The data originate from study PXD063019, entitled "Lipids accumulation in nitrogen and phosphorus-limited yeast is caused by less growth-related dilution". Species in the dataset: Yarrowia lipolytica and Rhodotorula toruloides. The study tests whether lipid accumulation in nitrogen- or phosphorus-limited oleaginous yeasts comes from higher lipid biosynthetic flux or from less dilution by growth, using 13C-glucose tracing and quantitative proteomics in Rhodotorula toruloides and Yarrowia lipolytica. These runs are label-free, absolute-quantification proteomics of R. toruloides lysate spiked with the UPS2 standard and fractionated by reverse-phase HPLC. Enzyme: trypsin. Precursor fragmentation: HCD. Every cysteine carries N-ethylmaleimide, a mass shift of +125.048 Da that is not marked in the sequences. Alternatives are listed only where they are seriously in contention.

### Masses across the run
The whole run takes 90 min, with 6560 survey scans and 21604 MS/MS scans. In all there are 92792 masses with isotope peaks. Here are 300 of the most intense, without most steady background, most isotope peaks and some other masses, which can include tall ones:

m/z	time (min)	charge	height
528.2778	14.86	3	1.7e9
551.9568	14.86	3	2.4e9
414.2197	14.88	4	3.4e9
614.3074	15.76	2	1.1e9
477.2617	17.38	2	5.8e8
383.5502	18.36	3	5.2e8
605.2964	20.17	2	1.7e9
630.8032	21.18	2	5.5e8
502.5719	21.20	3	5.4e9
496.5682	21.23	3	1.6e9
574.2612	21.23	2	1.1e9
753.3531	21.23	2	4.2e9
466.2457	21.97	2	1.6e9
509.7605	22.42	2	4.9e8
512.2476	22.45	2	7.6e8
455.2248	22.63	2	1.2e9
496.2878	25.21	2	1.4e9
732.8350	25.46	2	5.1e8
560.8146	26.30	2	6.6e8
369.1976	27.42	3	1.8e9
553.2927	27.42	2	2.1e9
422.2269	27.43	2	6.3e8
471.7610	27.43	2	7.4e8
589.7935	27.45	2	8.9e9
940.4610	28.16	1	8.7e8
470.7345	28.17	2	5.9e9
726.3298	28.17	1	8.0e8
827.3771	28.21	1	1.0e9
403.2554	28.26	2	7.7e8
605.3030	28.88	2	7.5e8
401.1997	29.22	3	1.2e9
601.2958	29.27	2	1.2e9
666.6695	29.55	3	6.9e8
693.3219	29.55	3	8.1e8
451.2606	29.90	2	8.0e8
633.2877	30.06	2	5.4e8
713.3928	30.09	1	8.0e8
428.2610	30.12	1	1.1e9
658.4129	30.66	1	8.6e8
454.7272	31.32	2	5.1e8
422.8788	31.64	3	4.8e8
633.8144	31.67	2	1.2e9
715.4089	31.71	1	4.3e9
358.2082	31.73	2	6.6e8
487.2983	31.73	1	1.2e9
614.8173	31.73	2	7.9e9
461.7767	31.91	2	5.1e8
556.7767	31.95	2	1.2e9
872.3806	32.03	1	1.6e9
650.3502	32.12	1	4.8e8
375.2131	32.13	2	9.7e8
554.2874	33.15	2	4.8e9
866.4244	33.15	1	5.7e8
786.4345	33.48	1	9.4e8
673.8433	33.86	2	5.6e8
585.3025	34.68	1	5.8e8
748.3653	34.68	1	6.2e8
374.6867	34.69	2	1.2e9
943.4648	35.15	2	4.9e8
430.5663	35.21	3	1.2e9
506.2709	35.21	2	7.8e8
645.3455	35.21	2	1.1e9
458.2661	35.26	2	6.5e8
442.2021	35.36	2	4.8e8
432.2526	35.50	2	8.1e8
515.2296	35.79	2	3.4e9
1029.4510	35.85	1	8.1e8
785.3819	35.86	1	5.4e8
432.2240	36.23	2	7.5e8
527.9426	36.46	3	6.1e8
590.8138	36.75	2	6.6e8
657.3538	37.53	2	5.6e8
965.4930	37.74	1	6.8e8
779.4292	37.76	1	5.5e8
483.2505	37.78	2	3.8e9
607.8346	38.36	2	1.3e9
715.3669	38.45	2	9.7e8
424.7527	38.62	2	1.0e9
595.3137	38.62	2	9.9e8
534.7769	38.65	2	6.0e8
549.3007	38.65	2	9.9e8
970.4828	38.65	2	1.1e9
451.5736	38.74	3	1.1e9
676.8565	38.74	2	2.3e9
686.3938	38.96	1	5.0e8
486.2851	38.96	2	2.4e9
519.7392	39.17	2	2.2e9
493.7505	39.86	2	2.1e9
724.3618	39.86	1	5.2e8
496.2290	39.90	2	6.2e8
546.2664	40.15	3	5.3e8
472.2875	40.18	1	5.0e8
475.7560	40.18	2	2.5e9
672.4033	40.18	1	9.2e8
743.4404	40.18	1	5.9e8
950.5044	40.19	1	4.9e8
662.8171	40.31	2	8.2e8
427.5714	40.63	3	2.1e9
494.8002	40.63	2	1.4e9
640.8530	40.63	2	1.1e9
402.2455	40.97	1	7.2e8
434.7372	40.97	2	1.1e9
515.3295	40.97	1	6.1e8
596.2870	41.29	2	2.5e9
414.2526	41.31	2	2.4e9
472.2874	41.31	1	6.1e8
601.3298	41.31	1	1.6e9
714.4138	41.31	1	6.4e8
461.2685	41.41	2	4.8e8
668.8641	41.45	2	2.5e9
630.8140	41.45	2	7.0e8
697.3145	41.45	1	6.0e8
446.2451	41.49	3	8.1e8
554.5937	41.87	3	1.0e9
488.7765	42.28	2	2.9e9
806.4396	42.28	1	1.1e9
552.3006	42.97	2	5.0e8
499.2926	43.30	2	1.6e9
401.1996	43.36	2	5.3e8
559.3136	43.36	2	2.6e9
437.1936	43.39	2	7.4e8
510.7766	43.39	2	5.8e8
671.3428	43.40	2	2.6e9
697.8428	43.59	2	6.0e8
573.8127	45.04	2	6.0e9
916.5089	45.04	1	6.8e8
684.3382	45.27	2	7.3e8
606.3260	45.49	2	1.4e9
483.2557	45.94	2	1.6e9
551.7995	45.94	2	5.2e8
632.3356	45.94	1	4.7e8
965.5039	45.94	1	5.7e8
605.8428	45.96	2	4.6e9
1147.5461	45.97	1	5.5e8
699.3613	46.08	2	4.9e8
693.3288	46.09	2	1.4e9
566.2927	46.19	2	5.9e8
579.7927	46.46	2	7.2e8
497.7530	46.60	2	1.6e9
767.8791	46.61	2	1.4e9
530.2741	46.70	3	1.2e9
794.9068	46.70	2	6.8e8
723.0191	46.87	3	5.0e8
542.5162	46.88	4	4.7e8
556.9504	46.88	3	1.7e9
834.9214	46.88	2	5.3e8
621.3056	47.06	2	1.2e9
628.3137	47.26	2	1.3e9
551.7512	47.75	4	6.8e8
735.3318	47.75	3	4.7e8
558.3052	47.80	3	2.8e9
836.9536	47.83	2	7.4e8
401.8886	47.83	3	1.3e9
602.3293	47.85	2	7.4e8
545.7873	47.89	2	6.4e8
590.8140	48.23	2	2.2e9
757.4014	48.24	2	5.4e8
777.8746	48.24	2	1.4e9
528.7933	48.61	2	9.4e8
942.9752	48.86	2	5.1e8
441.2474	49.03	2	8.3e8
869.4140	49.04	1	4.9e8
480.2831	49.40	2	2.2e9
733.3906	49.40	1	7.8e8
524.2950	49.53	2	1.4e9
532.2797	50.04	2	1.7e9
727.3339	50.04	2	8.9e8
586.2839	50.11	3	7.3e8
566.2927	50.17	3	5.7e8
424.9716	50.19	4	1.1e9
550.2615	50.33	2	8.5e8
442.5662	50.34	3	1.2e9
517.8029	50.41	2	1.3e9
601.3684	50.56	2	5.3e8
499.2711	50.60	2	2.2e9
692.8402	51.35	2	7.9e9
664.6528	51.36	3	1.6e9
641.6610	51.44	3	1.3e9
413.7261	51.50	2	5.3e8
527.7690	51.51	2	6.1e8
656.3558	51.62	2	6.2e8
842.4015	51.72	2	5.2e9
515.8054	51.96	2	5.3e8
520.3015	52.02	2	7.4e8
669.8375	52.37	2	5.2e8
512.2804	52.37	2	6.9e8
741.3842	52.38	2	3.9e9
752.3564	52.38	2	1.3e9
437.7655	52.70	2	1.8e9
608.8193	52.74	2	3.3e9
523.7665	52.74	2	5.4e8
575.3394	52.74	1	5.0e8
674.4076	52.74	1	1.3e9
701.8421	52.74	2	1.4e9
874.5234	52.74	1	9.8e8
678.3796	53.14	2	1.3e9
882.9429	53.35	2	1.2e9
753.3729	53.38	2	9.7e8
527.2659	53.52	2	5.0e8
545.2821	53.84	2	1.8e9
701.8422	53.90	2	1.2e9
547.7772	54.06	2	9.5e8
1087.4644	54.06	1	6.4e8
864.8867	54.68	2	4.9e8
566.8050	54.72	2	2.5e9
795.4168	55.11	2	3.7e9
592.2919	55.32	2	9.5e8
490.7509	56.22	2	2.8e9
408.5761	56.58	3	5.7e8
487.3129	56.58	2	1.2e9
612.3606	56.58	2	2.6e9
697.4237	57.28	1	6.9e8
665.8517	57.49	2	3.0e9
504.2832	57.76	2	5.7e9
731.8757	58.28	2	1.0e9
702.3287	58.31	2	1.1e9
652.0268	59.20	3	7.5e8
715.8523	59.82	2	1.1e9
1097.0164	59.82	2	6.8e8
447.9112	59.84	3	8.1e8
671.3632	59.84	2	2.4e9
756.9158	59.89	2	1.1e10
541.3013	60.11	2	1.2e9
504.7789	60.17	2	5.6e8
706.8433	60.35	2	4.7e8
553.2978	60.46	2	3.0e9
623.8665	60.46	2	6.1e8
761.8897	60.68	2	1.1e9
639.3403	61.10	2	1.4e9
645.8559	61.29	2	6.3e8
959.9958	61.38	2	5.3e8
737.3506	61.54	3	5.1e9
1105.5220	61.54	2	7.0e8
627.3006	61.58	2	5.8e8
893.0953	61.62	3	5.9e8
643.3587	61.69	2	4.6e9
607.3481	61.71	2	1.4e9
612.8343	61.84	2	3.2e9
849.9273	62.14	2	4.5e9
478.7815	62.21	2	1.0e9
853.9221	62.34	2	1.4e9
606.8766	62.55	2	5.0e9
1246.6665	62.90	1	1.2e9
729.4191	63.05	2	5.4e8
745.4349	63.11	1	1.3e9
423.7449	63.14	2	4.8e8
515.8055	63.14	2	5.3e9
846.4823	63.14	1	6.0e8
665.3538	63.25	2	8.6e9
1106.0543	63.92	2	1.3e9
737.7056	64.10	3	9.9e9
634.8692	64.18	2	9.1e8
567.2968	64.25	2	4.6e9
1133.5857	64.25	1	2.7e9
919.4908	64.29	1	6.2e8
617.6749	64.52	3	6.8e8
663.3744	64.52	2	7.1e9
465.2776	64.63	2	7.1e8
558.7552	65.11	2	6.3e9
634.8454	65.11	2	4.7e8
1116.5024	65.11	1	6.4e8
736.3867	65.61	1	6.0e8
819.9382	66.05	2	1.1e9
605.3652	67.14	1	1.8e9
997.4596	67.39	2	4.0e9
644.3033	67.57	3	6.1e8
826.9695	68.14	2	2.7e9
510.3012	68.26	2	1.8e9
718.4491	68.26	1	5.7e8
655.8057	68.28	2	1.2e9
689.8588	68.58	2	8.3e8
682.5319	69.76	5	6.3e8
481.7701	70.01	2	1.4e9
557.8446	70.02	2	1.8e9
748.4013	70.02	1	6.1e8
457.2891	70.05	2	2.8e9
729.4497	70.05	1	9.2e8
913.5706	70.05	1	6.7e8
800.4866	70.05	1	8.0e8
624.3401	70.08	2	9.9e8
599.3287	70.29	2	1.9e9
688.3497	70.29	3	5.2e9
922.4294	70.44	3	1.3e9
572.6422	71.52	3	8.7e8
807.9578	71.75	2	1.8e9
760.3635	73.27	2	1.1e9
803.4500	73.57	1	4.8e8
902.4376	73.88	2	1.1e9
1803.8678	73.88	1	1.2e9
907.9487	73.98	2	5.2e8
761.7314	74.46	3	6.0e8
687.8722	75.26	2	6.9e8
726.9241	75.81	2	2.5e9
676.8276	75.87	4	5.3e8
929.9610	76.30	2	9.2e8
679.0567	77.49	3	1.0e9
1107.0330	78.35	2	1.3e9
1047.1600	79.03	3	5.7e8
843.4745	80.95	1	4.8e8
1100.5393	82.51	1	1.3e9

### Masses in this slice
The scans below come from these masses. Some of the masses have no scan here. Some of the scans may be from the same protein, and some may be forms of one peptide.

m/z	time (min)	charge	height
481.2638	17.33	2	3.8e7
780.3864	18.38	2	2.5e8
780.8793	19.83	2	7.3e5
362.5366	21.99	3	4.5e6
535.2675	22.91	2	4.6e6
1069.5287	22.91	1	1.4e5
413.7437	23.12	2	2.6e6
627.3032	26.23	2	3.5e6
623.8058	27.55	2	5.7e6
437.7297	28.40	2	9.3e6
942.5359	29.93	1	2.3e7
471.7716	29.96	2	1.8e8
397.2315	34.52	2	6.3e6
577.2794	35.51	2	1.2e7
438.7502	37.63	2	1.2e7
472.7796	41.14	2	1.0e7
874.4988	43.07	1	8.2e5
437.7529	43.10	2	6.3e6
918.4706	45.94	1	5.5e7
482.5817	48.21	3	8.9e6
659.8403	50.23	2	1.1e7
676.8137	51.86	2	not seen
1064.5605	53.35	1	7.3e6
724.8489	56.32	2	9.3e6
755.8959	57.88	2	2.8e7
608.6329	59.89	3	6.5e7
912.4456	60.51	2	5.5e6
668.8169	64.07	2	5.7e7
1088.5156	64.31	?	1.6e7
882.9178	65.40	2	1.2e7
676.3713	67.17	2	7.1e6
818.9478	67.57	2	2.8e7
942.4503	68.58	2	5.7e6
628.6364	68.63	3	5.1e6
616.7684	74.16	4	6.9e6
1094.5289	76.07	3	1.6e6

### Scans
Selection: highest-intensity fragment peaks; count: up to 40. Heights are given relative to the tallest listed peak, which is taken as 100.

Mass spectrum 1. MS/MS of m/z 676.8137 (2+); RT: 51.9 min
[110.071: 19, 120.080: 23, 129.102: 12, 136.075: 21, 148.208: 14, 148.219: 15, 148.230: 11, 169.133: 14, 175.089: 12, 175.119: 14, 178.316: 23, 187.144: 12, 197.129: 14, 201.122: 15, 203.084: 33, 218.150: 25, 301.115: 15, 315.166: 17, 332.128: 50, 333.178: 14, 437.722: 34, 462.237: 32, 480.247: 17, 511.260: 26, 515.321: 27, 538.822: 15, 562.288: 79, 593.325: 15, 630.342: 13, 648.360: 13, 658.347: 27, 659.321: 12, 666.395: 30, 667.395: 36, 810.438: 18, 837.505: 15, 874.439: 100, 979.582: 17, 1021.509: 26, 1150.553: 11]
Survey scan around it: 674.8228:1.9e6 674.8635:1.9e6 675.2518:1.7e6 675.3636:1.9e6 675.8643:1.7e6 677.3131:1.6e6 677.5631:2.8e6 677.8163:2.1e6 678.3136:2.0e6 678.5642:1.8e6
Peak assignments:
515.32 y5
630.34 y6
874.44 y8
437.72 y8^2
1021.51 y9
511.26 y9^2
1150.55 y10
203.08 b2
332.13 b3
129.10 y1-H2O
810.44 y8-CH4SO
175.09 a2
120.08 immonium F
Proposed peptides:
#1 MAEFPM[+15.9949]DPALSK, 90%
From: RNA helicase (RHTO0S_01e00298g, A0A061AD61)

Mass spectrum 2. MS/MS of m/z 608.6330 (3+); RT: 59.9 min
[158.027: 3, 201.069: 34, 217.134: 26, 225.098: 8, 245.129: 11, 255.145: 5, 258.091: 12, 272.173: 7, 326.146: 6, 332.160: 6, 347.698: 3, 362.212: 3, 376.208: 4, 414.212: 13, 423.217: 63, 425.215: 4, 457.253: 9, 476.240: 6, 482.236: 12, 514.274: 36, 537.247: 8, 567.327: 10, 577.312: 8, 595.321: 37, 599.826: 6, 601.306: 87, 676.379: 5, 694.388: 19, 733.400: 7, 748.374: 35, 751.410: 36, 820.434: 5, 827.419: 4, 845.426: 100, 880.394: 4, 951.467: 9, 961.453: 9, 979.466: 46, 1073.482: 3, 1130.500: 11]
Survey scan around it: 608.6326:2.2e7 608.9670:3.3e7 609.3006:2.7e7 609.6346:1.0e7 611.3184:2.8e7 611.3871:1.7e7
Peak assignments:
272.17 y2
457.25 y4
514.27 y5
601.31 y6
748.37 y7
845.43 y8
423.22 y8^2
1073.48 y9
537.25 y9^2
1130.50 y10
225.10 b2
326.15 b3
425.22 b4
482.24 b5
595.32 b6
694.39 b7
347.70 b7^2
751.41 b8
376.21 b8^2
979.47 b9
255.15 y2-NH3
827.42 y8-H2O
414.21 y8-H2O^2
577.31 b6-H2O
676.38 b7-H2O
733.40 b8-H2O
961.45 b9-H2O
567.33 a6
951.47 a9
217.13 internal PF-CO
245.13 internal PF
332.16 internal PFS
Proposed peptides:
#1 SHTVGIVGCPFSGGQPR, 99%
From: Arginase (Rt10032_c06g2924, A0A511KEV7)

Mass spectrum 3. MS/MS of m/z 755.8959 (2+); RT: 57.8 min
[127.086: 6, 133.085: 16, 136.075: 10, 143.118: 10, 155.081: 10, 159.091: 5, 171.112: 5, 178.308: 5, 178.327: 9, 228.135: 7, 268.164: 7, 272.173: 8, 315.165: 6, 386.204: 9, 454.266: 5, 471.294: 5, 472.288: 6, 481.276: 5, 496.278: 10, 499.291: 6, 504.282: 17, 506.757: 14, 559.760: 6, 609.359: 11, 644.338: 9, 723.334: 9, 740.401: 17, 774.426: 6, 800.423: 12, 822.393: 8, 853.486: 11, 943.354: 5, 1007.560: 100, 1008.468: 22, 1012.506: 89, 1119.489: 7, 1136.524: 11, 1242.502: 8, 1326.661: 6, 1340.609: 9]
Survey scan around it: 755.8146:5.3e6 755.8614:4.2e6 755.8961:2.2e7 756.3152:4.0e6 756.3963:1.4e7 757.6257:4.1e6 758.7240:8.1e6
Peak assignments:
272.17 y2
472.29 y4
644.34 y6
800.42 y8
1012.51 y10
506.76 y10^2
1326.66 y14
386.20 b5
499.29 b6
481.28 b6-H2O
471.29 a6
228.14 internal GGL
268.16 internal GLP
315.17 internal SGGL
Proposed peptides:
#1 LASGGLPDGVGDSLPR, 90%
From: GAF domain-containing protein (FGENESH: predicted gene_2.570, A0A0K3CAH2)

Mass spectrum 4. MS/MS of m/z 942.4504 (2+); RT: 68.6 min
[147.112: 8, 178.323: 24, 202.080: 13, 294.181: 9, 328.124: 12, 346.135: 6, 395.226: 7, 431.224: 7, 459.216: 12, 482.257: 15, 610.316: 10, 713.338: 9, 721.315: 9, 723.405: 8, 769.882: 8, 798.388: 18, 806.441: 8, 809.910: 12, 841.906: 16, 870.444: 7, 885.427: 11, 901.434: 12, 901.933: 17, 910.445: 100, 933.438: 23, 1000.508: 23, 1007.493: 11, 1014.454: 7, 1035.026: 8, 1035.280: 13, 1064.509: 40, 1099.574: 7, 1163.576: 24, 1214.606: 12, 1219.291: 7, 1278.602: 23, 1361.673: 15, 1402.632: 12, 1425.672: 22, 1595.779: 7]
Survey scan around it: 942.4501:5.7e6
Peak assignments:
147.11 y1
294.18 y2
395.23 y3
482.26 y4
610.32 y5
723.41 y6
870.44 y7
1007.49 y8
1064.51 y9
1163.58 y10
1278.60 y11
1425.67 y12
713.34 y12^2
769.88 y13^2
1595.78 y14
798.39 y14^2
841.91 y15^2
885.43 y16^2
202.08 b2
346.14 b4
459.22 b5
721.32 b7
1014.45 b10
1402.63 b13
1000.51 y9-CH4SO
1099.57 y10-CH4SO
1214.61 y11-CH4SO
1361.67 y12-CH4SO
809.91 y15-CH4SO^2
328.12 b4-H2O
431.22 a5
910.45 p-CH4SO^2
933.44 p-H2O^2
Proposed peptides:
#1 NSSGLFDVGHM[+15.9949]IQSTFK, 99%
From: Aminomethyltransferase (FGENESH: predicted gene_3.132, A0A0K3CBB6)

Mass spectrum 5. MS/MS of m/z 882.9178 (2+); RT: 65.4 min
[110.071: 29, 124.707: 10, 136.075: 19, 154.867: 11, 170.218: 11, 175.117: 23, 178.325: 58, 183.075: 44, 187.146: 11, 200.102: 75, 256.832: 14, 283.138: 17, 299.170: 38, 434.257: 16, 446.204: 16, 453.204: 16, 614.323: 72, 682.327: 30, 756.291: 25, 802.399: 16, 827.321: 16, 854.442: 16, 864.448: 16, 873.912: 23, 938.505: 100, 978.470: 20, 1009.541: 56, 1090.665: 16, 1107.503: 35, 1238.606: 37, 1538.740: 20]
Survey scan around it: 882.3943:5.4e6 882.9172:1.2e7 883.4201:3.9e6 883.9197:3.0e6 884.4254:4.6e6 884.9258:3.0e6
Peak assignments:
175.12 y1
614.32 y6
938.51 y9
1009.54 y10
1238.61 y12
1538.74 y15
756.29 b7
827.32 b8
873.91 p-H2O^2
283.14 internal APN
Proposed peptides:
#1 PEGGWNDAPNLPGLGDR, 90%
From: Protein transport protein SEC31 (AAT19DRAFT_12671, A0A2T0AGX2)

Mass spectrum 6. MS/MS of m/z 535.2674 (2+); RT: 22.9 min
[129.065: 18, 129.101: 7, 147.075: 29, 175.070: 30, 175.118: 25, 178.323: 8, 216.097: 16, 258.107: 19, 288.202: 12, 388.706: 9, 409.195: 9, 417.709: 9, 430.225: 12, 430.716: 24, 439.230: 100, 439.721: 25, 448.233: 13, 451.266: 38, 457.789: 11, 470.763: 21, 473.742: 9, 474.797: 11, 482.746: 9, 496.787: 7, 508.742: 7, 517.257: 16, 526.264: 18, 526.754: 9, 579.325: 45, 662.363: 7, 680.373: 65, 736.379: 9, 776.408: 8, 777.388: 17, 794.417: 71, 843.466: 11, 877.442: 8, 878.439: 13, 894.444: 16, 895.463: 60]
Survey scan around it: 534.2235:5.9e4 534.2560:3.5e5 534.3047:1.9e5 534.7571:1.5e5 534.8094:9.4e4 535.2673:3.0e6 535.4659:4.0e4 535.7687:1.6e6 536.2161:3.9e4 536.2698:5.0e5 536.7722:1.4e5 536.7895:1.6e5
Peak assignments:
175.12 y1
288.20 y2
451.27 y3
579.33 y4
680.37 y5
794.42 y6
895.46 y7
448.23 y7^2
175.07 b2
662.36 y5-H2O
776.41 y6-H2O
777.39 y6-NH3
388.71 y6-H2O^2
878.44 y7-NH3
439.23 y7-H2O^2
439.72 y7-NH3^2
482.75 y8-H2O^2
258.11 b3-H2O
147.08 a2
526.26 p-H2O^2
526.75 p-NH3^2
216.10 internal TN
Proposed peptides:
#1 SSTNTQYLR, 99%
From: BY PROTMAP: gi|472586103|gb|EMS23645.1| Frequency clock protein [Rhodosporidium toruloides NP11] gi|647395492|emb|CDR36945.1| RHTO0S02e08900g1_1 [Rhodosporidium toruloides] (FGENESH: predicted gene_1.181, A0A0K3C7A0)

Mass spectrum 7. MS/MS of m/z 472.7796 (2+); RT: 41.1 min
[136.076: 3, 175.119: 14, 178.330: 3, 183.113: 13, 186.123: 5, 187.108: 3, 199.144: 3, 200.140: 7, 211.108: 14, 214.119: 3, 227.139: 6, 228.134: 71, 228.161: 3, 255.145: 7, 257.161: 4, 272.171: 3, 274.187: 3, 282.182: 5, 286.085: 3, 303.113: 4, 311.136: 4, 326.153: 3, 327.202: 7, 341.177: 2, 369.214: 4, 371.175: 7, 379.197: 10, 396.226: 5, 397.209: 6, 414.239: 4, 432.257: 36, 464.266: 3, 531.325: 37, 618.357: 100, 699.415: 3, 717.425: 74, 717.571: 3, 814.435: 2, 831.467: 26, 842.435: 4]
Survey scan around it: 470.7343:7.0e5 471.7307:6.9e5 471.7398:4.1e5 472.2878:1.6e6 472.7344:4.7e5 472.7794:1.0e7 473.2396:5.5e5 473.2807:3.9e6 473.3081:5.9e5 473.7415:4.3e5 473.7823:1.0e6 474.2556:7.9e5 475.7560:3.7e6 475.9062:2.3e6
Peak assignments:
175.12 y1
274.19 y2
432.26 y4
531.33 y5
618.36 y6
717.43 y7
831.47 y8
228.13 b2
327.20 b3
257.16 y2-NH3
699.42 y7-H2O
814.44 y8-NH3
211.11 b2-NH3
396.23 b4-H2O
397.21 b4-NH3
200.14 a2
464.27 p-NH3^2
186.12 internal NV-CO
187.11 internal VS
214.12 internal NV
Proposed peptides:
#1 LNVSVGTVR, 99%
From: BY PROTMAP: gi|472586103|gb|EMS23645.1| Frequency clock protein [Rhodosporidium toruloides NP11] gi|647395492|emb|CDR36945.1| RHTO0S02e08900g1_1 [Rhodosporidium toruloides] (FGENESH: predicted gene_1.181, A0A0K3C7A0)

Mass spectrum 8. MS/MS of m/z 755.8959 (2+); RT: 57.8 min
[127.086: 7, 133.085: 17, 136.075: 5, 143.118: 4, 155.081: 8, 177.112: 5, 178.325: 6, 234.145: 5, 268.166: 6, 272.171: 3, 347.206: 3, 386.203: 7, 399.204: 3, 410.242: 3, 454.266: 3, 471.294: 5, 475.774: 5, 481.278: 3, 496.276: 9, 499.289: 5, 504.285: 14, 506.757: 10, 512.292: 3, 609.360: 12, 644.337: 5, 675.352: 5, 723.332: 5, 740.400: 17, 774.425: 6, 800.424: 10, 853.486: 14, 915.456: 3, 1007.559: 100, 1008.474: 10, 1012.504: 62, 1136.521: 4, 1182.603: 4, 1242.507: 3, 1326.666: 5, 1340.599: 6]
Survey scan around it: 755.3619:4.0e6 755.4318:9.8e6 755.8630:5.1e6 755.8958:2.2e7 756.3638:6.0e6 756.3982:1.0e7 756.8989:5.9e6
The same precursor as scan 3 and at about the same time. Shared peaks include that scan's b5, b6, y2, y6, y8, y10, y10^2 and y14.
Peak assignments:
272.17 y2
644.34 y6
800.42 y8
915.46 y9
1012.50 y10
506.76 y10^2
1182.60 y12
1326.67 y14
386.20 b5
499.29 b6
481.28 b6-H2O
471.29 a6
268.17 internal GLP
Proposed peptides:
#1 LASGGLPDGVGDSLPR, 99%
From: GAF domain-containing protein (FGENESH: predicted gene_2.570, A0A0K3CAH2)

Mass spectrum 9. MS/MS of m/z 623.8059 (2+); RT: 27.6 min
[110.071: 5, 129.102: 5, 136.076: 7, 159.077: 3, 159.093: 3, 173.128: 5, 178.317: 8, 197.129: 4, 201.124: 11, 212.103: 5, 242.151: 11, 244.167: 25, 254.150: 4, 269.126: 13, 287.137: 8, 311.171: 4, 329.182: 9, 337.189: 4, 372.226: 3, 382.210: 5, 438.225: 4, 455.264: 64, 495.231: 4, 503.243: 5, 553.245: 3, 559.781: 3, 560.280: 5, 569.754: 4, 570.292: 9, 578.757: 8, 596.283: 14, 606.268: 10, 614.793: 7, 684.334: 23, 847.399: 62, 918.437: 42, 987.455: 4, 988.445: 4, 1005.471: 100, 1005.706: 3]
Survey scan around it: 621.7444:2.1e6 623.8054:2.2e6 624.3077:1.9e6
Peak assignments:
244.17 y2
455.26 y4
570.29 y5
684.33 y6
847.40 y7
918.44 y8
1005.47 y9
503.24 y9^2
559.78 y10^2
242.15 b3
329.18 b4
129.10 y1-H2O
987.46 y9-H2O
988.45 y9-NH3
311.17 b4-H2O
382.21 b5-H2O
159.08 internal SA
173.13 internal IS-CO
201.12 internal IS
212.10 internal PN
136.08 immonium Y
Proposed peptides:
#1 GAISAYNDPNPK, 99%
From: Enoyl reductase (ER) domain-containing protein (AAT19DRAFT_12971, A0A2T0AD63)

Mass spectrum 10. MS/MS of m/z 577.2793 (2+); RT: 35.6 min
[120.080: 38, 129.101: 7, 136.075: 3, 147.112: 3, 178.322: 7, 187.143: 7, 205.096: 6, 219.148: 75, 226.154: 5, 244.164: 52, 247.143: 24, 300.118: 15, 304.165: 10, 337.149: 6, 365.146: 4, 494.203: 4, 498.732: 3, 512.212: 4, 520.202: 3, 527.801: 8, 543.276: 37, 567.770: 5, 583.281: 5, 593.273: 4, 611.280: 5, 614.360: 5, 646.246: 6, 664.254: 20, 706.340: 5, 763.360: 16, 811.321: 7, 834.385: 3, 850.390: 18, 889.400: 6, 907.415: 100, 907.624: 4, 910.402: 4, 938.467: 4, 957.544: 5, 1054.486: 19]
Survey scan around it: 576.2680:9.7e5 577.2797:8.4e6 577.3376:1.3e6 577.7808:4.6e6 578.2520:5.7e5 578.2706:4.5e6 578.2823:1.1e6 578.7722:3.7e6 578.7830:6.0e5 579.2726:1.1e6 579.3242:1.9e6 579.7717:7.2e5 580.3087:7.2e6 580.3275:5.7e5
Peak assignments:
147.11 y1
244.16 y2
543.28 y5
706.34 y6
763.36 y7
850.39 y8
907.42 y9
1054.49 y10
247.14 b2
304.17 b3
611.28 b6
910.40 b9
129.10 y1-H2O
226.15 y2-H2O
889.40 y9-H2O
593.27 b6-H2O
219.15 a2
583.28 a6
205.10 internal FG
300.12 internal PSD
365.15 internal GSGY
120.08 immonium F
136.08 immonium Y
Proposed peptides:
#1 VFGSGYPSDPK, 99%
From: Ribonuclease (RHTO0S_11e04346g, A0A061B776)

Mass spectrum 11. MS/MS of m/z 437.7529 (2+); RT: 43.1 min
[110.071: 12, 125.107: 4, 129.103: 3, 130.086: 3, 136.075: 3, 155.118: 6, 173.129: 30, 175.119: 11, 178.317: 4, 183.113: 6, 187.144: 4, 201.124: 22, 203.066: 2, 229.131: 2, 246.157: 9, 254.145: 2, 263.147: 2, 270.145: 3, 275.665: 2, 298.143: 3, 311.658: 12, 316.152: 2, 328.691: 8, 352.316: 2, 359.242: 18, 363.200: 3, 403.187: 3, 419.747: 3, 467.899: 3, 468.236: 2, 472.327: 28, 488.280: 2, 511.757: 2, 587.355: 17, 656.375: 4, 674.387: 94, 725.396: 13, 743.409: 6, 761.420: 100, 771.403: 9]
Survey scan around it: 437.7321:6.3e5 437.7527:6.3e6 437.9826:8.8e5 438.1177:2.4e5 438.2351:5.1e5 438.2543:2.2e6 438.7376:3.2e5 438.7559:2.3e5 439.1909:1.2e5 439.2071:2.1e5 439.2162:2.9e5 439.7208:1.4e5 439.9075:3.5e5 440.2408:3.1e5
Peak assignments:
175.12 y1
246.16 y2
359.24 y3
472.33 y4
587.36 y5
674.39 y6
761.42 y7
201.12 b2
403.19 b4
229.13 y2-NH3
656.38 y6-H2O
328.69 y6-H2O^2
743.41 y7-H2O
183.11 b2-H2O
270.15 b3-H2O
173.13 a2
203.07 internal SD
298.14 internal SDL-H2O
316.15 internal SDL
Proposed peptides:
#1 LSSDLLAR, 99%
From: ubiquitinyl hydrolase 1 (FGENESH: predicted gene_7.201, A0A0K3CHG9)

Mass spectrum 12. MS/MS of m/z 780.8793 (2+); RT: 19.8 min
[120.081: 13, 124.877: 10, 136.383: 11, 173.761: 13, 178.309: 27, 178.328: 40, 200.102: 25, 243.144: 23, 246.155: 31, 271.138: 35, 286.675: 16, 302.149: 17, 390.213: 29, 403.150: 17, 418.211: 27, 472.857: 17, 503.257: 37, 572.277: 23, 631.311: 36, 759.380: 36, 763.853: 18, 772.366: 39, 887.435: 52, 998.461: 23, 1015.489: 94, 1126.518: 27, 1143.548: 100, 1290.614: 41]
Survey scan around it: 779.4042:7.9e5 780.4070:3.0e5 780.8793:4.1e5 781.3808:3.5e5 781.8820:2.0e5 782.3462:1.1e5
Peak assignments:
246.16 y2
503.26 y4
631.31 y5
759.38 y6
887.44 y7
1015.49 y8
1143.55 y9
572.28 y9^2
1290.61 y10
200.10 b3
271.14 b4
418.21 b5
998.46 y8-NH3
1126.52 y9-NH3
243.14 a4
390.21 a5
772.37 p-NH3^2
120.08 immonium F
Proposed peptides:
#1 AGAAFQQQQQQQ[+0.9840]AR, 60%
#2 AGAAFQQQQQQ[+0.9840]QAR, 35%
Same sequence; the site is what is uncertain.
From: Protein transport protein SEC31 (AAT19DRAFT_12671, A0A2T0AGX2)

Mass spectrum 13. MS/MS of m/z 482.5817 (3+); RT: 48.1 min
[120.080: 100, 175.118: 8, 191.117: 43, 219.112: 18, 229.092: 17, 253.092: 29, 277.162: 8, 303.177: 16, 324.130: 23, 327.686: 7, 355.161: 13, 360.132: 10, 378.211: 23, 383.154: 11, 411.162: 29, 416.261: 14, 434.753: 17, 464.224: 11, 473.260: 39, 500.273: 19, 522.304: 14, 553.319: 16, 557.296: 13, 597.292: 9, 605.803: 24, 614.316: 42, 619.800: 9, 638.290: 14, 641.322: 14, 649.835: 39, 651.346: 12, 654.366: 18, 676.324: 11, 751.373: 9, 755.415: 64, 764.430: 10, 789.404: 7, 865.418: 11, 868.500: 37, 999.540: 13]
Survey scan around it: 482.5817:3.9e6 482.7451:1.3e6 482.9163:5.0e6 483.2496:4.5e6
Peak assignments:
175.12 y1
303.18 y3
416.26 y4
553.32 y5
277.16 y5^2
654.37 y6
327.69 y6^2
755.42 y7
378.21 y7^2
868.50 y8
434.75 y8^2
999.54 y9
500.27 y9^2
557.30 y10^2
614.32 y11^2
649.84 y12^2
219.11 b2
605.80 y11-NH3^2
641.32 y12-NH3^2
191.12 a2
229.09 internal NN
360.13 internal NNM
120.08 immonium F
Proposed peptides:
#1 FANNMITTHLGAR, 99%
From: GAF domain-containing protein (FGENESH: predicted gene_2.570, A0A0K3CAH2)

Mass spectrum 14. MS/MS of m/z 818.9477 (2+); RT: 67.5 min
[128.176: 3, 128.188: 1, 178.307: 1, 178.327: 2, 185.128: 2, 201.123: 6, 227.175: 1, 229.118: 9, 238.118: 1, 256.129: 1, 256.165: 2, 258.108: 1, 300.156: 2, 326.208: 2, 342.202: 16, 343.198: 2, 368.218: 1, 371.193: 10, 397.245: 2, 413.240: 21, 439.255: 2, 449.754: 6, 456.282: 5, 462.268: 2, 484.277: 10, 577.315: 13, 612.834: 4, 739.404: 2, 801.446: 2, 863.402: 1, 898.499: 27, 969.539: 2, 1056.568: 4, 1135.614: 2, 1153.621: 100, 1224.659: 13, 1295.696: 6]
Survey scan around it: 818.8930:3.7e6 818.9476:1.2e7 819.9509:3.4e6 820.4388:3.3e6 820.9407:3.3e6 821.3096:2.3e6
Peak assignments:
462.27 y4
801.45 y7
898.50 y8
449.75 y8^2
969.54 y9
1056.57 y10
1153.62 y11
577.32 y11^2
1224.66 y12
612.83 y12^2
1295.70 y13
229.12 b2
342.20 b3
413.24 b4
484.28 b5
739.40 b8
1135.61 y11-H2O
201.12 a2
456.28 a5
185.13 internal LA
227.18 internal IL
238.12 internal APS-H2O
256.13 internal APS
256.17 internal LAA
Proposed peptides:
#1 DILAAPSAPPIETVSR, 99%
From: BY PROTMAP: gi|472586103|gb|EMS23645.1| Frequency clock protein [Rhodosporidium toruloides NP11] gi|647395492|emb|CDR36945.1| RHTO0S02e08900g1_1 [Rhodosporidium toruloides] (FGENESH: predicted gene_1.181, A0A0K3C7A0)

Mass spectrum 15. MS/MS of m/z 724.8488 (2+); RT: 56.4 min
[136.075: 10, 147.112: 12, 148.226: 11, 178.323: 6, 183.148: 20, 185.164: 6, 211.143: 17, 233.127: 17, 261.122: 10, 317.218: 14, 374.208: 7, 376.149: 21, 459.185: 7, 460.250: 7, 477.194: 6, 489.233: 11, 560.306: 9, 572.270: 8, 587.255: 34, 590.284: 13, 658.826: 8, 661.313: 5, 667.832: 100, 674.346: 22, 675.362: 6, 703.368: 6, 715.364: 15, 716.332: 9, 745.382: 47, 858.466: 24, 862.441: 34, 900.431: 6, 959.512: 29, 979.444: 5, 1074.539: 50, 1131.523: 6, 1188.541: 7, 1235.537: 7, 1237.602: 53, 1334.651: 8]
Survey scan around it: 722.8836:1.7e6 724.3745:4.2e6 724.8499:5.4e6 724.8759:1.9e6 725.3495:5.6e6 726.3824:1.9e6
Peak assignments: nothing assigned
Proposed peptides: not identified
Part of the spectrum fits: LPYDTLANGADGIK (2+, m/z 724.37): y1 147.11, b2 211.14, y3 317.22, b3 374.21, b4 489.23, y6 560.31, b5 590.28, y7 674.35, b6 703.37, y8 745.38, y9 858.47, y10 959.51, y11 1074.54, y12 1237.60, y13 1334.65

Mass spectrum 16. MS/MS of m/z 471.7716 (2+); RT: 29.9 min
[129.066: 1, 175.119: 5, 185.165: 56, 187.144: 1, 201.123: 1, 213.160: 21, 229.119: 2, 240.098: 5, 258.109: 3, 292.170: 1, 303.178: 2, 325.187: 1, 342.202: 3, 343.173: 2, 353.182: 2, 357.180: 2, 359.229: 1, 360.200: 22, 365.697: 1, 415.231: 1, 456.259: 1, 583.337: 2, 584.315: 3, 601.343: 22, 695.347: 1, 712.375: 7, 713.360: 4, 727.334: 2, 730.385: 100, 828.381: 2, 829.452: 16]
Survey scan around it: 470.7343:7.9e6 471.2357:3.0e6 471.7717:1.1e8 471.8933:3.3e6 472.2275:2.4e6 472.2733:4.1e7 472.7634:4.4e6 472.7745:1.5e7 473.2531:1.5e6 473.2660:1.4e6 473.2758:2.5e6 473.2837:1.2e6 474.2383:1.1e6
Peak assignments:
175.12 y1
303.18 y2
360.20 y3
601.34 y5
730.39 y6
365.70 y6^2
829.45 y7
415.23 y7^2
213.16 b2
342.20 b3
343.17 y3-NH3
456.26 y4-NH3
584.32 y5-NH3
712.38 y6-H2O
713.36 y6-NH3
357.18 y6-NH3^2
185.17 a2
201.12 internal VE-CO
229.12 internal VE
240.10 internal EQ-H2O
258.11 internal EQ
Proposed peptides:
#1 LVEQLGQR, 99%
From: Protein transport protein SEC31 (AAT19DRAFT_12671, A0A2T0AGX2)

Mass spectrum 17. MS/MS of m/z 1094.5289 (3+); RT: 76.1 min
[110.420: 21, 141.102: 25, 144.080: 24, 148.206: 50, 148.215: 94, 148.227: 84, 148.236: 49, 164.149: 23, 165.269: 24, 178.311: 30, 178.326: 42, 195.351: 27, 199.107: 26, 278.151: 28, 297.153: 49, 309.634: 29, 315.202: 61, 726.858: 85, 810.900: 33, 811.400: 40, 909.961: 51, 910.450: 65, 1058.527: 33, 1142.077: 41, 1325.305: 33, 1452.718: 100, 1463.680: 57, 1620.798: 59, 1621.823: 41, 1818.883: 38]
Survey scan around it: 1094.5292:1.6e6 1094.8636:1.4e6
Peak assignments:
315.20 y3
1452.72 y15
726.86 y15^2
1620.80 y17
810.90 y17^2
1818.88 y19
909.96 y19^2
1142.08 y24^2
1463.68 b15
297.15 internal PAQ
811.40 y17^2 isotope
Proposed peptides:
#1 PSFSFGSTSTPAPAQPTPAPSFGFGSANTTAPAK, 60%
From: Uncharacterized protein (FGENESH: predicted gene_5.228, A0A0K3CE23), if the peptide is right

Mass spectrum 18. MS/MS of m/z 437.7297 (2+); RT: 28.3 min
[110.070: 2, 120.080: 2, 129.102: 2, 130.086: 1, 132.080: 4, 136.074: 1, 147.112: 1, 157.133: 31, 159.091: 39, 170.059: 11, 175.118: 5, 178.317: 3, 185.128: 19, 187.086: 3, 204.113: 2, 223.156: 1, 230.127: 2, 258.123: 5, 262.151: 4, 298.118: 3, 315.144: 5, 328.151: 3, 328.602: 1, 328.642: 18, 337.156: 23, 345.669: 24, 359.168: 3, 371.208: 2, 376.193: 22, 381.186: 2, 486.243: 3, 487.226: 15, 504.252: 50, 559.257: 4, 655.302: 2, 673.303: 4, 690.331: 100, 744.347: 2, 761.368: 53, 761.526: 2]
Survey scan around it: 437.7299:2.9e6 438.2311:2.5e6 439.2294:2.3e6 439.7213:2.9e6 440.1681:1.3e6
Peak assignments:
175.12 y1
262.15 y2
376.19 y3
504.25 y4
690.33 y5
345.67 y5^2
761.37 y6
381.19 y6^2
185.13 b2
371.21 b3
359.17 y3-NH3
486.24 y4-H2O
487.23 y4-NH3
673.30 y5-NH3
337.16 y5-NH3^2
744.35 y6-NH3
157.13 a2
230.13 internal AW-CO
258.12 internal AW
315.14 internal WQ
159.09 immonium W
Proposed peptides:
#1 LAWQNSR, 99%
From: Uncharacterized protein (FGENESH: predicted gene_5.228, A0A0K3CE23)

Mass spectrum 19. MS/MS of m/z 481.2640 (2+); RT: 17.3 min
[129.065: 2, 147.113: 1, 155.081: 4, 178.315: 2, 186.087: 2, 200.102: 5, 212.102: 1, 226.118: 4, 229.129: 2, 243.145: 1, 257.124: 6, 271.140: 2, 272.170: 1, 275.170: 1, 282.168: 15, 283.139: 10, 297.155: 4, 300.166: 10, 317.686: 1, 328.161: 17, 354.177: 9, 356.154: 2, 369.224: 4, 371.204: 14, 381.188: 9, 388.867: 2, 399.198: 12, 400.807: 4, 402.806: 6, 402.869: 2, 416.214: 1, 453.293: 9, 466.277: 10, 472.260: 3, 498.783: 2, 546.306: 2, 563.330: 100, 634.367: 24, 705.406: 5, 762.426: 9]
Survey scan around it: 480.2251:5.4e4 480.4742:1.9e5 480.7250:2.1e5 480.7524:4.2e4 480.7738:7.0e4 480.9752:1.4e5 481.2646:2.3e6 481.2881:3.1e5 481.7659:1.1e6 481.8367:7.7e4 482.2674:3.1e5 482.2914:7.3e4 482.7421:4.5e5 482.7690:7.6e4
Peak assignments:
272.17 y2
369.22 y3
466.28 y4
563.33 y5
282.17 y5^2
634.37 y6
317.69 y6^2
705.41 y7
762.43 y8
129.07 b2
200.10 b3
257.12 b4
328.16 b5
399.20 b6
546.31 y5-NH3
381.19 b6-H2O
229.13 a4
300.17 a5
371.20 a6
472.26 p-H2O^2
186.09 internal GAG
271.14 internal AGAA
297.16 internal GAAP
Proposed peptides:
#1 AGAGAAPPPPR, 99%
From: Protein transport protein SEC31 (AAT19DRAFT_12671, A0A2T0AGX2)

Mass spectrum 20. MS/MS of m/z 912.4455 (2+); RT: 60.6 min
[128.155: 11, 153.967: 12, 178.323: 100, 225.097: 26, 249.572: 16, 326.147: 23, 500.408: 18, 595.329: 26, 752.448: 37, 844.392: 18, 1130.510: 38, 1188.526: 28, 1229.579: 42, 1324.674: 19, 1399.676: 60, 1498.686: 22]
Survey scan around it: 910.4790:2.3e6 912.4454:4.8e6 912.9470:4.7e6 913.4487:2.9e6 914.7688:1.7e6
The same neutral mass as scan 2, in a different charge state. Recurring here: that scan's b2, b3, b6 and y10.
Peak assignments:
1130.51 y10
1229.58 y11
1399.68 y13
225.10 b2
326.15 b3
595.33 b6
Proposed peptides:
#1 SHTVGIVGCPFSGGQPR, 90%
From: Arginase (Rt10032_c06g2924, A0A511KEV7)

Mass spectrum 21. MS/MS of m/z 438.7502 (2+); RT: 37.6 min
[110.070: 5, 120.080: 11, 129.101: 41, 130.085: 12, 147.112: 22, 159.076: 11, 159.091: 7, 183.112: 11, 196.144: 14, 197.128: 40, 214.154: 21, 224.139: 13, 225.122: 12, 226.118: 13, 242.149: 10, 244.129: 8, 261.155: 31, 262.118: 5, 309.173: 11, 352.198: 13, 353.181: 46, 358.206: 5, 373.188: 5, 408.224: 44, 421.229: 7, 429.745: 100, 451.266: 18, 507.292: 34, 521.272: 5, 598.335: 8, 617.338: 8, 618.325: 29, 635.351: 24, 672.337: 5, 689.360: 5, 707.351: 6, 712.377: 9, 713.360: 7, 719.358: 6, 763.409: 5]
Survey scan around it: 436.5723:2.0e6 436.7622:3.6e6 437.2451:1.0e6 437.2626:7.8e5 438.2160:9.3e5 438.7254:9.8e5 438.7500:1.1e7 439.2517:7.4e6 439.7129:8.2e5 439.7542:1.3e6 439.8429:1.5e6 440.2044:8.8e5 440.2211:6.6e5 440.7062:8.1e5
Peak assignments:
147.11 y1
261.16 y2
408.22 y3
507.29 y4
635.35 y5
242.15 b2
129.10 y1-H2O
130.09 y1-NH3
244.13 y2-NH3
618.33 y5-NH3
224.14 b2-H2O
225.12 b2-NH3
352.20 b3-H2O
353.18 b3-NH3
451.27 b4-H2O
598.34 b5-H2O
712.38 b6-H2O
713.36 b6-NH3
214.15 a2
429.75 p-H2O^2
262.12 internal FN
120.08 immonium F
Proposed peptides:
#1 QLQVFNK, 99%
From: DNA repair protein RAD50 (AAT19DRAFT_10801, A0A2S9ZY21)

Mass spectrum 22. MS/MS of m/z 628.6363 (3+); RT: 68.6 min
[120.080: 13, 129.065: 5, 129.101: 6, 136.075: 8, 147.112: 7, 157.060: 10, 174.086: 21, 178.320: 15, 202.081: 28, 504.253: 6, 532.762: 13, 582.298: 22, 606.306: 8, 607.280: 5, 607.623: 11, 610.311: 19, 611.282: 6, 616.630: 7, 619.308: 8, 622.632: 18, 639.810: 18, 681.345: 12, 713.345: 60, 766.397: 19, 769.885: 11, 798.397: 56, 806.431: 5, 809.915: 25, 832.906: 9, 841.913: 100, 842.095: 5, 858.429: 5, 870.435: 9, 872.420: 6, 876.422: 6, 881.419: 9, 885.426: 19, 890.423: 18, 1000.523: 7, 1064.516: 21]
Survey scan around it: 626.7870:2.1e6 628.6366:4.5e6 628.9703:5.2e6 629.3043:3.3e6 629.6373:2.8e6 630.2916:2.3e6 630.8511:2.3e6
The same neutral mass as scan 4, at another charge and at about the same time. Shared peaks include that scan's y5, y7, y9, y12^2, y13^2, y14^2, y15^2 and y16^2.
Peak assignments:
147.11 y1
610.31 y5
870.44 y7
504.25 y8^2
1064.52 y9
532.76 y9^2
582.30 y10^2
639.81 y11^2
713.35 y12^2
769.89 y13^2
798.40 y14^2
841.91 y15^2
885.43 y16^2
202.08 b2
129.10 y1-H2O
1000.52 y9-CH4SO
681.35 y12-CH4SO^2
766.40 y14-CH4SO^2
809.92 y15-CH4SO^2
832.91 y15-H2O^2
876.42 y16-H2O^2
174.09 a2
622.63 p-H2O^3
120.08 immonium F
Proposed peptides:
#1 NSSGLFDVGHM[+15.9949]IQSTFK, 99%
From: Aminomethyltransferase (FGENESH: predicted gene_3.132, A0A0K3CBB6)

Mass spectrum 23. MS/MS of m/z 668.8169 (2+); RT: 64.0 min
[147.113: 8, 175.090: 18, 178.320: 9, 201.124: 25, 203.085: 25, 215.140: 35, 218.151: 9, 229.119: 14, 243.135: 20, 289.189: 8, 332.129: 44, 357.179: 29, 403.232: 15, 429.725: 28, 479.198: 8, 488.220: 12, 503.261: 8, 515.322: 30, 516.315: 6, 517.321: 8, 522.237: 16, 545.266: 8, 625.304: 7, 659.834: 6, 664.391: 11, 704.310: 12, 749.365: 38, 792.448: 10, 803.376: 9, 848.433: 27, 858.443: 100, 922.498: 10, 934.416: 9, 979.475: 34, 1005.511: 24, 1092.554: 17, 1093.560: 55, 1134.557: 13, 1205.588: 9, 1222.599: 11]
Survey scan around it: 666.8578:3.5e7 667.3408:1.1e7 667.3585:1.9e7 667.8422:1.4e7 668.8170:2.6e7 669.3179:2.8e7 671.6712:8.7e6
Relative to scan 1, this peptide measures about 15.99 Da lighter. The peaks in common include scan 1's b2, b3 and y5. Moved by the same mass, divided by the ion's charge: that scan's y8 to 858.44, y8^2 to 429.73, y9 to 1005.51, y9^2 to 503.26, y10 to 1134.56.
Peak assignments:
147.11 y1
515.32 y5
858.44 y8
429.73 y8^2
1005.51 y9
503.26 y9^2
1134.56 y10
1205.59 y11
203.09 b2
332.13 b3
479.20 b4
175.09 a2
625.30 internal PMDPAL
Proposed peptides:
#1 MAEFPMDPALSK, 99%
From: RNA helicase (RHTO0S_01e00298g, A0A061AD61)

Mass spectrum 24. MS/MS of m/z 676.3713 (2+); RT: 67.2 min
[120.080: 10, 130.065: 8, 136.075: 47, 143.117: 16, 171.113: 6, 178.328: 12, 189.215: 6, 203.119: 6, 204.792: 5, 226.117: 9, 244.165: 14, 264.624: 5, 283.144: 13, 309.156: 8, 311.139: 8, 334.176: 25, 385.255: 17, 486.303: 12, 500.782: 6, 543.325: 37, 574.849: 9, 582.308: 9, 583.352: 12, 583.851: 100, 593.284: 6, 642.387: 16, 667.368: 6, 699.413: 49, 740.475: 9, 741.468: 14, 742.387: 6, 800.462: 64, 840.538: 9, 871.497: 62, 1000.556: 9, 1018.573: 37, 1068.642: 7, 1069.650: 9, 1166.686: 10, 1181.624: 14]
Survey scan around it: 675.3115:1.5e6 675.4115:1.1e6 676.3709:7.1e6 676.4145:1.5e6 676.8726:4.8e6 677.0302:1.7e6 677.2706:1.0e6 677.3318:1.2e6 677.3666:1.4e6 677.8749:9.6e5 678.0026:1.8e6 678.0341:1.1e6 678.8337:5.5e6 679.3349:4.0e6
Peak assignments:
385.26 y3
486.30 y4
543.33 y5
642.39 y6
699.41 y7
800.46 y8
871.50 y9
1018.57 y10
1181.62 y11
171.11 b2
334.18 b3
1000.56 y10-H2O
500.78 y10-H2O^2
582.31 y11-H2O^2
143.12 a2
667.37 p-H2O^2
283.14 internal YF-CO
311.14 internal YF
120.08 immonium F
136.08 immonium Y
Proposed peptides:
#1 GIYFATGVGTPLR, 99%
From: Uncharacterized protein (FGENESH: predicted gene_5.228, A0A0K3CE23)

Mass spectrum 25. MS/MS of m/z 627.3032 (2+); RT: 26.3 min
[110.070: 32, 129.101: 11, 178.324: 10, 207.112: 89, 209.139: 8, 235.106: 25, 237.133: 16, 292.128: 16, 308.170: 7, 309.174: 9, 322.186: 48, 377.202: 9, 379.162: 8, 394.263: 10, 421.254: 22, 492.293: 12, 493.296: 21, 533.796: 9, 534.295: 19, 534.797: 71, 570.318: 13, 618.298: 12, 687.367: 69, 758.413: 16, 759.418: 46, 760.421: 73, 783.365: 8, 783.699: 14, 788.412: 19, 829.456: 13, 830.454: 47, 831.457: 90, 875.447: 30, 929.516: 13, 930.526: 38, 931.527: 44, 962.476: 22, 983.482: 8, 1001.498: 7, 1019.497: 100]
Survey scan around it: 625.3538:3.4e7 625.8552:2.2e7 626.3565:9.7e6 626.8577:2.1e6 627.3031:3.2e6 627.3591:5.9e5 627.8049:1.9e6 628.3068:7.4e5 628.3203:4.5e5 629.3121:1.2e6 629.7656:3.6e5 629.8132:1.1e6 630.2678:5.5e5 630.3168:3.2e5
Peak assignments:
377.20 y3
687.37 y7
788.41 y8
875.45 y9
962.48 y10
1019.50 y11
235.11 b2
292.13 b3
379.16 b4
129.10 y1-H2O
207.11 a2
618.30 p-H2O^2
Proposed peptides:
#1 SFGSSTPAAATEK, 99%
From: Uncharacterized protein (FGENESH: predicted gene_5.228, A0A0K3CE23)

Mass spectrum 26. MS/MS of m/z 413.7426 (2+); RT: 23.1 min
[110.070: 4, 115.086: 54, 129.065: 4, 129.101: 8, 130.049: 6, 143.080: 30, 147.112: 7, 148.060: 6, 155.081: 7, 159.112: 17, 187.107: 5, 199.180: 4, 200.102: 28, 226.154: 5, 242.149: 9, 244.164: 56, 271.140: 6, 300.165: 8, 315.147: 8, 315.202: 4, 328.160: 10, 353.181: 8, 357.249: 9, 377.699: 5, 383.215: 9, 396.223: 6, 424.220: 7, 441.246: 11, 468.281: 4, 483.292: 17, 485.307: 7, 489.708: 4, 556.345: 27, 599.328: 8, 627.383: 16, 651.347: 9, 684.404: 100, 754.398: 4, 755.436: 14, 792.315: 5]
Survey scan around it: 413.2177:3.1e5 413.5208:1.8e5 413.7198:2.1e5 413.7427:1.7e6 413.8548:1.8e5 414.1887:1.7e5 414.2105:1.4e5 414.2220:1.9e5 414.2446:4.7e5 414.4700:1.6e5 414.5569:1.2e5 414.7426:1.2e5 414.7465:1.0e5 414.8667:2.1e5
Peak assignments:
147.11 y1
244.16 y2
357.25 y3
485.31 y4
556.35 y5
627.38 y6
684.40 y7
755.44 y8
143.08 b2
200.10 b3
271.14 b4
129.10 y1-H2O
226.15 y2-H2O
468.28 y4-NH3
115.09 a2
129.07 internal AG
242.15 internal QL
328.16 internal GAAQ
Proposed peptides:
#1 AAGAAQLPK, 99%
From: RNA helicase (RHTO0S_01e00298g, A0A061AD61)

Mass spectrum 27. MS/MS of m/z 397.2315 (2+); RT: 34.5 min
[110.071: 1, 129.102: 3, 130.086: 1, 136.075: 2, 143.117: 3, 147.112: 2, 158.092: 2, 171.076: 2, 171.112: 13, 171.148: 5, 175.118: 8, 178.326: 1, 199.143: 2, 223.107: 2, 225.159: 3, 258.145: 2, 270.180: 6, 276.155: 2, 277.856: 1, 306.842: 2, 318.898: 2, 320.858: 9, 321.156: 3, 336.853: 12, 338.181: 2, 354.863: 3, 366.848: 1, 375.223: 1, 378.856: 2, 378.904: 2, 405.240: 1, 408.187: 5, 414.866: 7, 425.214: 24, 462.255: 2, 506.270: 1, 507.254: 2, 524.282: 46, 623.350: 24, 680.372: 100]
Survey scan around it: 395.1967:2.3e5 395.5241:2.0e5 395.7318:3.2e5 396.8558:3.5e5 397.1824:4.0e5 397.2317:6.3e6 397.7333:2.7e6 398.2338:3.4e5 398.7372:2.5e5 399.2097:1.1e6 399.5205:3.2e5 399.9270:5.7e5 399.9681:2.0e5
Peak assignments:
175.12 y1
338.18 y2
425.21 y3
524.28 y4
623.35 y5
680.37 y6
171.11 b2
270.18 b3
158.09 y1-NH3
321.16 y2-NH3
408.19 y3-NH3
506.27 y4-H2O
507.25 y4-NH3
143.12 a2
171.15 internal VV-CO
199.14 internal VV
136.08 immonium Y
Proposed peptides:
#1 IGVVSYR, 99%
From: RHTO0S13e03972g1_1 (RHTO0S_13e03972g, A0A061BGC5)

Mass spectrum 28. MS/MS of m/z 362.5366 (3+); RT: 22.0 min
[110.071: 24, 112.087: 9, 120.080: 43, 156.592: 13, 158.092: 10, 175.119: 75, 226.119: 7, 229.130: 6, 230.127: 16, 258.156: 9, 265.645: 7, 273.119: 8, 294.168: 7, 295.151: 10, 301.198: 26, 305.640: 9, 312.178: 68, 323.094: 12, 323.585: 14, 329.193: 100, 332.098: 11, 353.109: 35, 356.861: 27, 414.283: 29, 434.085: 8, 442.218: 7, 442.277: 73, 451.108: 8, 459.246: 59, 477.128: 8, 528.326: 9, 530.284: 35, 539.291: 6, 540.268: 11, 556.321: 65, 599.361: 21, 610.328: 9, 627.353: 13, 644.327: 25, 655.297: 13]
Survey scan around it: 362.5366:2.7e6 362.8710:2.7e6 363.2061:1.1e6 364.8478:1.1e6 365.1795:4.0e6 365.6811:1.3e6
Peak assignments:
175.12 y1
312.18 y2
156.59 y2^2
459.25 y3
230.13 y3^2
530.28 y4
265.65 y4^2
644.33 y5
258.16 b2
329.19 b3
442.28 b4
556.32 b5
627.35 b6
158.09 y1-NH3
294.17 y2-H2O
295.15 y2-NH3
442.22 y3-NH3
539.29 b5-NH3
610.33 b6-NH3
301.20 a3
414.28 a4
528.33 a5
599.36 a6
356.86 p-NH3^3
110.07 immonium H
112.09 immonium R-NH3
120.08 immonium F
Proposed peptides:
#1 RTALNAFHR, 99%
From: Aminomethyltransferase (FGENESH: predicted gene_3.132, A0A0K3CBB6)

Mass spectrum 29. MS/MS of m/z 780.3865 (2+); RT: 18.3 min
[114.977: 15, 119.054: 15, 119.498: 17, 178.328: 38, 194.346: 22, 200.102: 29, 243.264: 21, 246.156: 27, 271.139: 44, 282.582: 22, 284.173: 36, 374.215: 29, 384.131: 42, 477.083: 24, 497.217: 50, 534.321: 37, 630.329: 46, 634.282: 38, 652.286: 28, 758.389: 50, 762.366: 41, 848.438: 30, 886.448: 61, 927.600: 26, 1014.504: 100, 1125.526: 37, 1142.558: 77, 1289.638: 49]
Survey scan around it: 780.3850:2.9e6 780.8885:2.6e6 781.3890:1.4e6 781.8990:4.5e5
Peak assignments:
246.16 y2
374.22 y3
630.33 y5
758.39 y6
886.45 y7
1014.50 y8
1142.56 y9
1289.64 y10
200.10 b3
271.14 b4
1125.53 y9-NH3
Proposed peptides:
#1 AGAAFQQQQQQQAR, 99%
From: Protein transport protein SEC31 (AAT19DRAFT_12671, A0A2T0AGX2)

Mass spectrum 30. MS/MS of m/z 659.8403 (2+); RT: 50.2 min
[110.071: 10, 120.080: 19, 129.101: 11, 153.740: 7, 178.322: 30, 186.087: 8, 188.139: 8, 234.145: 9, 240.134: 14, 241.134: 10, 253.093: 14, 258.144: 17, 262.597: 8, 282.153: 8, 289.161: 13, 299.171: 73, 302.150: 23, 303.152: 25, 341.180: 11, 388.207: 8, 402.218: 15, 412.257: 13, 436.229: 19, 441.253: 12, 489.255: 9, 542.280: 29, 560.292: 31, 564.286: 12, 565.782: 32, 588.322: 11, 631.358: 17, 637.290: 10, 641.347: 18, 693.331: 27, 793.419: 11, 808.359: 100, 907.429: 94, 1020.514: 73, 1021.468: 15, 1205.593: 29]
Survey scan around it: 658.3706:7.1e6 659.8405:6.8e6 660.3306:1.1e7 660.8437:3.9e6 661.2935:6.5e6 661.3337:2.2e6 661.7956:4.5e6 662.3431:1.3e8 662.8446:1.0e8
Peak assignments:
289.16 y3
436.23 y4
564.29 y5
693.33 y6
808.36 y7
907.43 y8
1020.51 y9
1205.59 y11
299.17 b3
412.26 b4
565.78 y10-H2O^2
186.09 internal GQ
120.08 immonium F
Proposed peptides:
#1 IGQLVDEQFGGR, 99%
From: ubiquitinyl hydrolase 1 (FGENESH: predicted gene_7.201, A0A0K3CHG9)

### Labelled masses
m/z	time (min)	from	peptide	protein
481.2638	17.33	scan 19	AGAGAAPPPPR	Protein transport protein SEC31 (A0A2T0AGX2)
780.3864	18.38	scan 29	AGAAFQQQQQQQAR	Protein transport protein SEC31 (A0A2T0AGX2)
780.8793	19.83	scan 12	AGAAFQQQQQQQ[+0.9840]AR (site uncertain)	Protein transport protein SEC31 (A0A2T0AGX2)
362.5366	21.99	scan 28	RTALNAFHR	Aminomethyltransferase (A0A0K3CBB6)
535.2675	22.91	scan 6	SSTNTQYLR	BY PROTMAP: gi|472586103|gb|EMS23645.1| Frequency clock protein [Rhodosporidium toruloides NP11] gi|647395492|emb|CDR36945.1| RHTO0S02e08900g1_1 [Rhodosporidium toruloides] (A0A0K3C7A0)
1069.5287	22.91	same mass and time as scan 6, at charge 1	SSTNTQYLR	BY PROTMAP: gi|472586103|gb|EMS23645.1| Frequency clock protein [Rhodosporidium toruloides NP11] gi|647395492|emb|CDR36945.1| RHTO0S02e08900g1_1 [Rhodosporidium toruloides] (A0A0K3C7A0)
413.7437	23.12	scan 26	AAGAAQLPK	RNA helicase (A0A061AD61)
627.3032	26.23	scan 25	SFGSSTPAAATEK	Uncharacterized protein (A0A0K3CE23)
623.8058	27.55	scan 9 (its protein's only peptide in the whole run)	GAISAYNDPNPK	Enoyl reductase (ER) domain-containing protein (A0A2T0AD63) (rests on one peptide)
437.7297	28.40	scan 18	LAWQNSR	Uncharacterized protein (A0A0K3CE23)
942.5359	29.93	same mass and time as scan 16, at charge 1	LVEQLGQR	Protein transport protein SEC31 (A0A2T0AGX2)
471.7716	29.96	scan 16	LVEQLGQR	Protein transport protein SEC31 (A0A2T0AGX2)
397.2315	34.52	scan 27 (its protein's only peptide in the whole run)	IGVVSYR	RHTO0S13e03972g1_1 (A0A061BGC5) (rests on one peptide)
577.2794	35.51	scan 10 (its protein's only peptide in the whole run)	VFGSGYPSDPK	Ribonuclease (A0A061B776) (rests on one peptide)
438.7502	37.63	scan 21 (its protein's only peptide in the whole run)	QLQVFNK	DNA repair protein RAD50 (A0A2S9ZY21) (rests on one peptide)
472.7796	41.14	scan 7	LNVSVGTVR	BY PROTMAP: gi|472586103|gb|EMS23645.1| Frequency clock protein [Rhodosporidium toruloides NP11] gi|647395492|emb|CDR36945.1| RHTO0S02e08900g1_1 [Rhodosporidium toruloides] (A0A0K3C7A0)
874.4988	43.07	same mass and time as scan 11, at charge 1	LSSDLLAR	ubiquitinyl hydrolase 1 (A0A0K3CHG9)
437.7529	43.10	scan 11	LSSDLLAR	ubiquitinyl hydrolase 1 (A0A0K3CHG9)
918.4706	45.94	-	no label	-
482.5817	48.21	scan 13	FANNMITTHLGAR	GAF domain-containing protein (A0A0K3CAH2)
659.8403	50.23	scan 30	IGQLVDEQFGGR	ubiquitinyl hydrolase 1 (A0A0K3CHG9)
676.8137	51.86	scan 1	MAEFPM[+15.9949]DPALSK	RNA helicase (A0A061AD61)
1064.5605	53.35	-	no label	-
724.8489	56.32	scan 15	no label	-
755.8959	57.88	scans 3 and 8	LASGGLPDGVGDSLPR	GAF domain-containing protein (A0A0K3CAH2)
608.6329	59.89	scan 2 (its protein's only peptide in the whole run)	SHTVGIVGCPFSGGQPR	Arginase (A0A511KEV7) (rests on one peptide)
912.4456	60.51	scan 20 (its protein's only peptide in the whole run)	SHTVGIVGCPFSGGQPR	Arginase (A0A511KEV7) (rests on one peptide)
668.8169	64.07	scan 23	MAEFPMDPALSK	RNA helicase (A0A061AD61)
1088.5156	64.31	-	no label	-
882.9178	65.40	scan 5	PEGGWNDAPNLPGLGDR	Protein transport protein SEC31 (A0A2T0AGX2)
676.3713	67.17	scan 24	GIYFATGVGTPLR	Uncharacterized protein (A0A0K3CE23)
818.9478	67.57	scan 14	DILAAPSAPPIETVSR	BY PROTMAP: gi|472586103|gb|EMS23645.1| Frequency clock protein [Rhodosporidium toruloides NP11] gi|647395492|emb|CDR36945.1| RHTO0S02e08900g1_1 [Rhodosporidium toruloides] (A0A0K3C7A0)
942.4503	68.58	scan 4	NSSGLFDVGHM[+15.9949]IQSTFK	Aminomethyltransferase (A0A0K3CBB6)
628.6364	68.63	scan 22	NSSGLFDVGHM[+15.9949]IQSTFK	Aminomethyltransferase (A0A0K3CBB6)
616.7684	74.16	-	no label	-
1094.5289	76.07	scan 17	PSFSFGSTSTPAPAQPTPAPSFGFGSANTTAPAK (uncertain)	Uncharacterized protein (A0A0K3CE23), if the peptide is right

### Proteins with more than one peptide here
- Scans 1, 23 and 26: 2 peptides of RNA helicase (RHTO0S_01e00298g, A0A061AD61). These scans cover residues 876-887 and 1103-1111 of its 1115 residues.
- Scans 3, 8 and 13: 2 peptides of GAF domain-containing protein (FGENESH: predicted gene_2.570, A0A0K3CAH2). These scans cover residues 302-317 and 344-356 of its 686 residues.
- Scans 4, 22 and 28: 2 peptides of Aminomethyltransferase (FGENESH: predicted gene_3.132, A0A0K3CBB6). These scans cover residues 32-40 and 79-95 of its 431 residues.
- Scans 5, 12, 16, 19 and 29: 4 peptides of Protein transport protein SEC31 (AAT19DRAFT_12671, A0A2T0AGX2). These scans cover residues 806-813, 980-993, 1188-1204 and 1375-1385 of its 1681 residues.
- Scans 6, 7 and 14: 3 peptides of BY PROTMAP: gi|472586103|gb|EMS23645.1| Frequency clock protein [Rhodosporidium toruloides NP11] gi|647395492|emb|CDR36945.1| RHTO0S02e08900g1_1 [Rhodosporidium toruloides] (FGENESH: predicted gene_1.181, A0A0K3C7A0). These scans cover residues 373-388, 491-499 and 528-536 of its 1080 residues.
- Scans 11 and 30: 2 peptides of ubiquitinyl hydrolase 1 (FGENESH: predicted gene_7.201, A0A0K3CHG9). These scans cover residues 35-42 and 285-296 of its 1279 residues.
- Scans 18, 24 and 25: 3 peptides of Uncharacterized protein (FGENESH: predicted gene_5.228, A0A0K3CE23). These scans cover residues 547-553, 588-600 and 946-958 of its 1247 residues. Scan 17 may belong here too.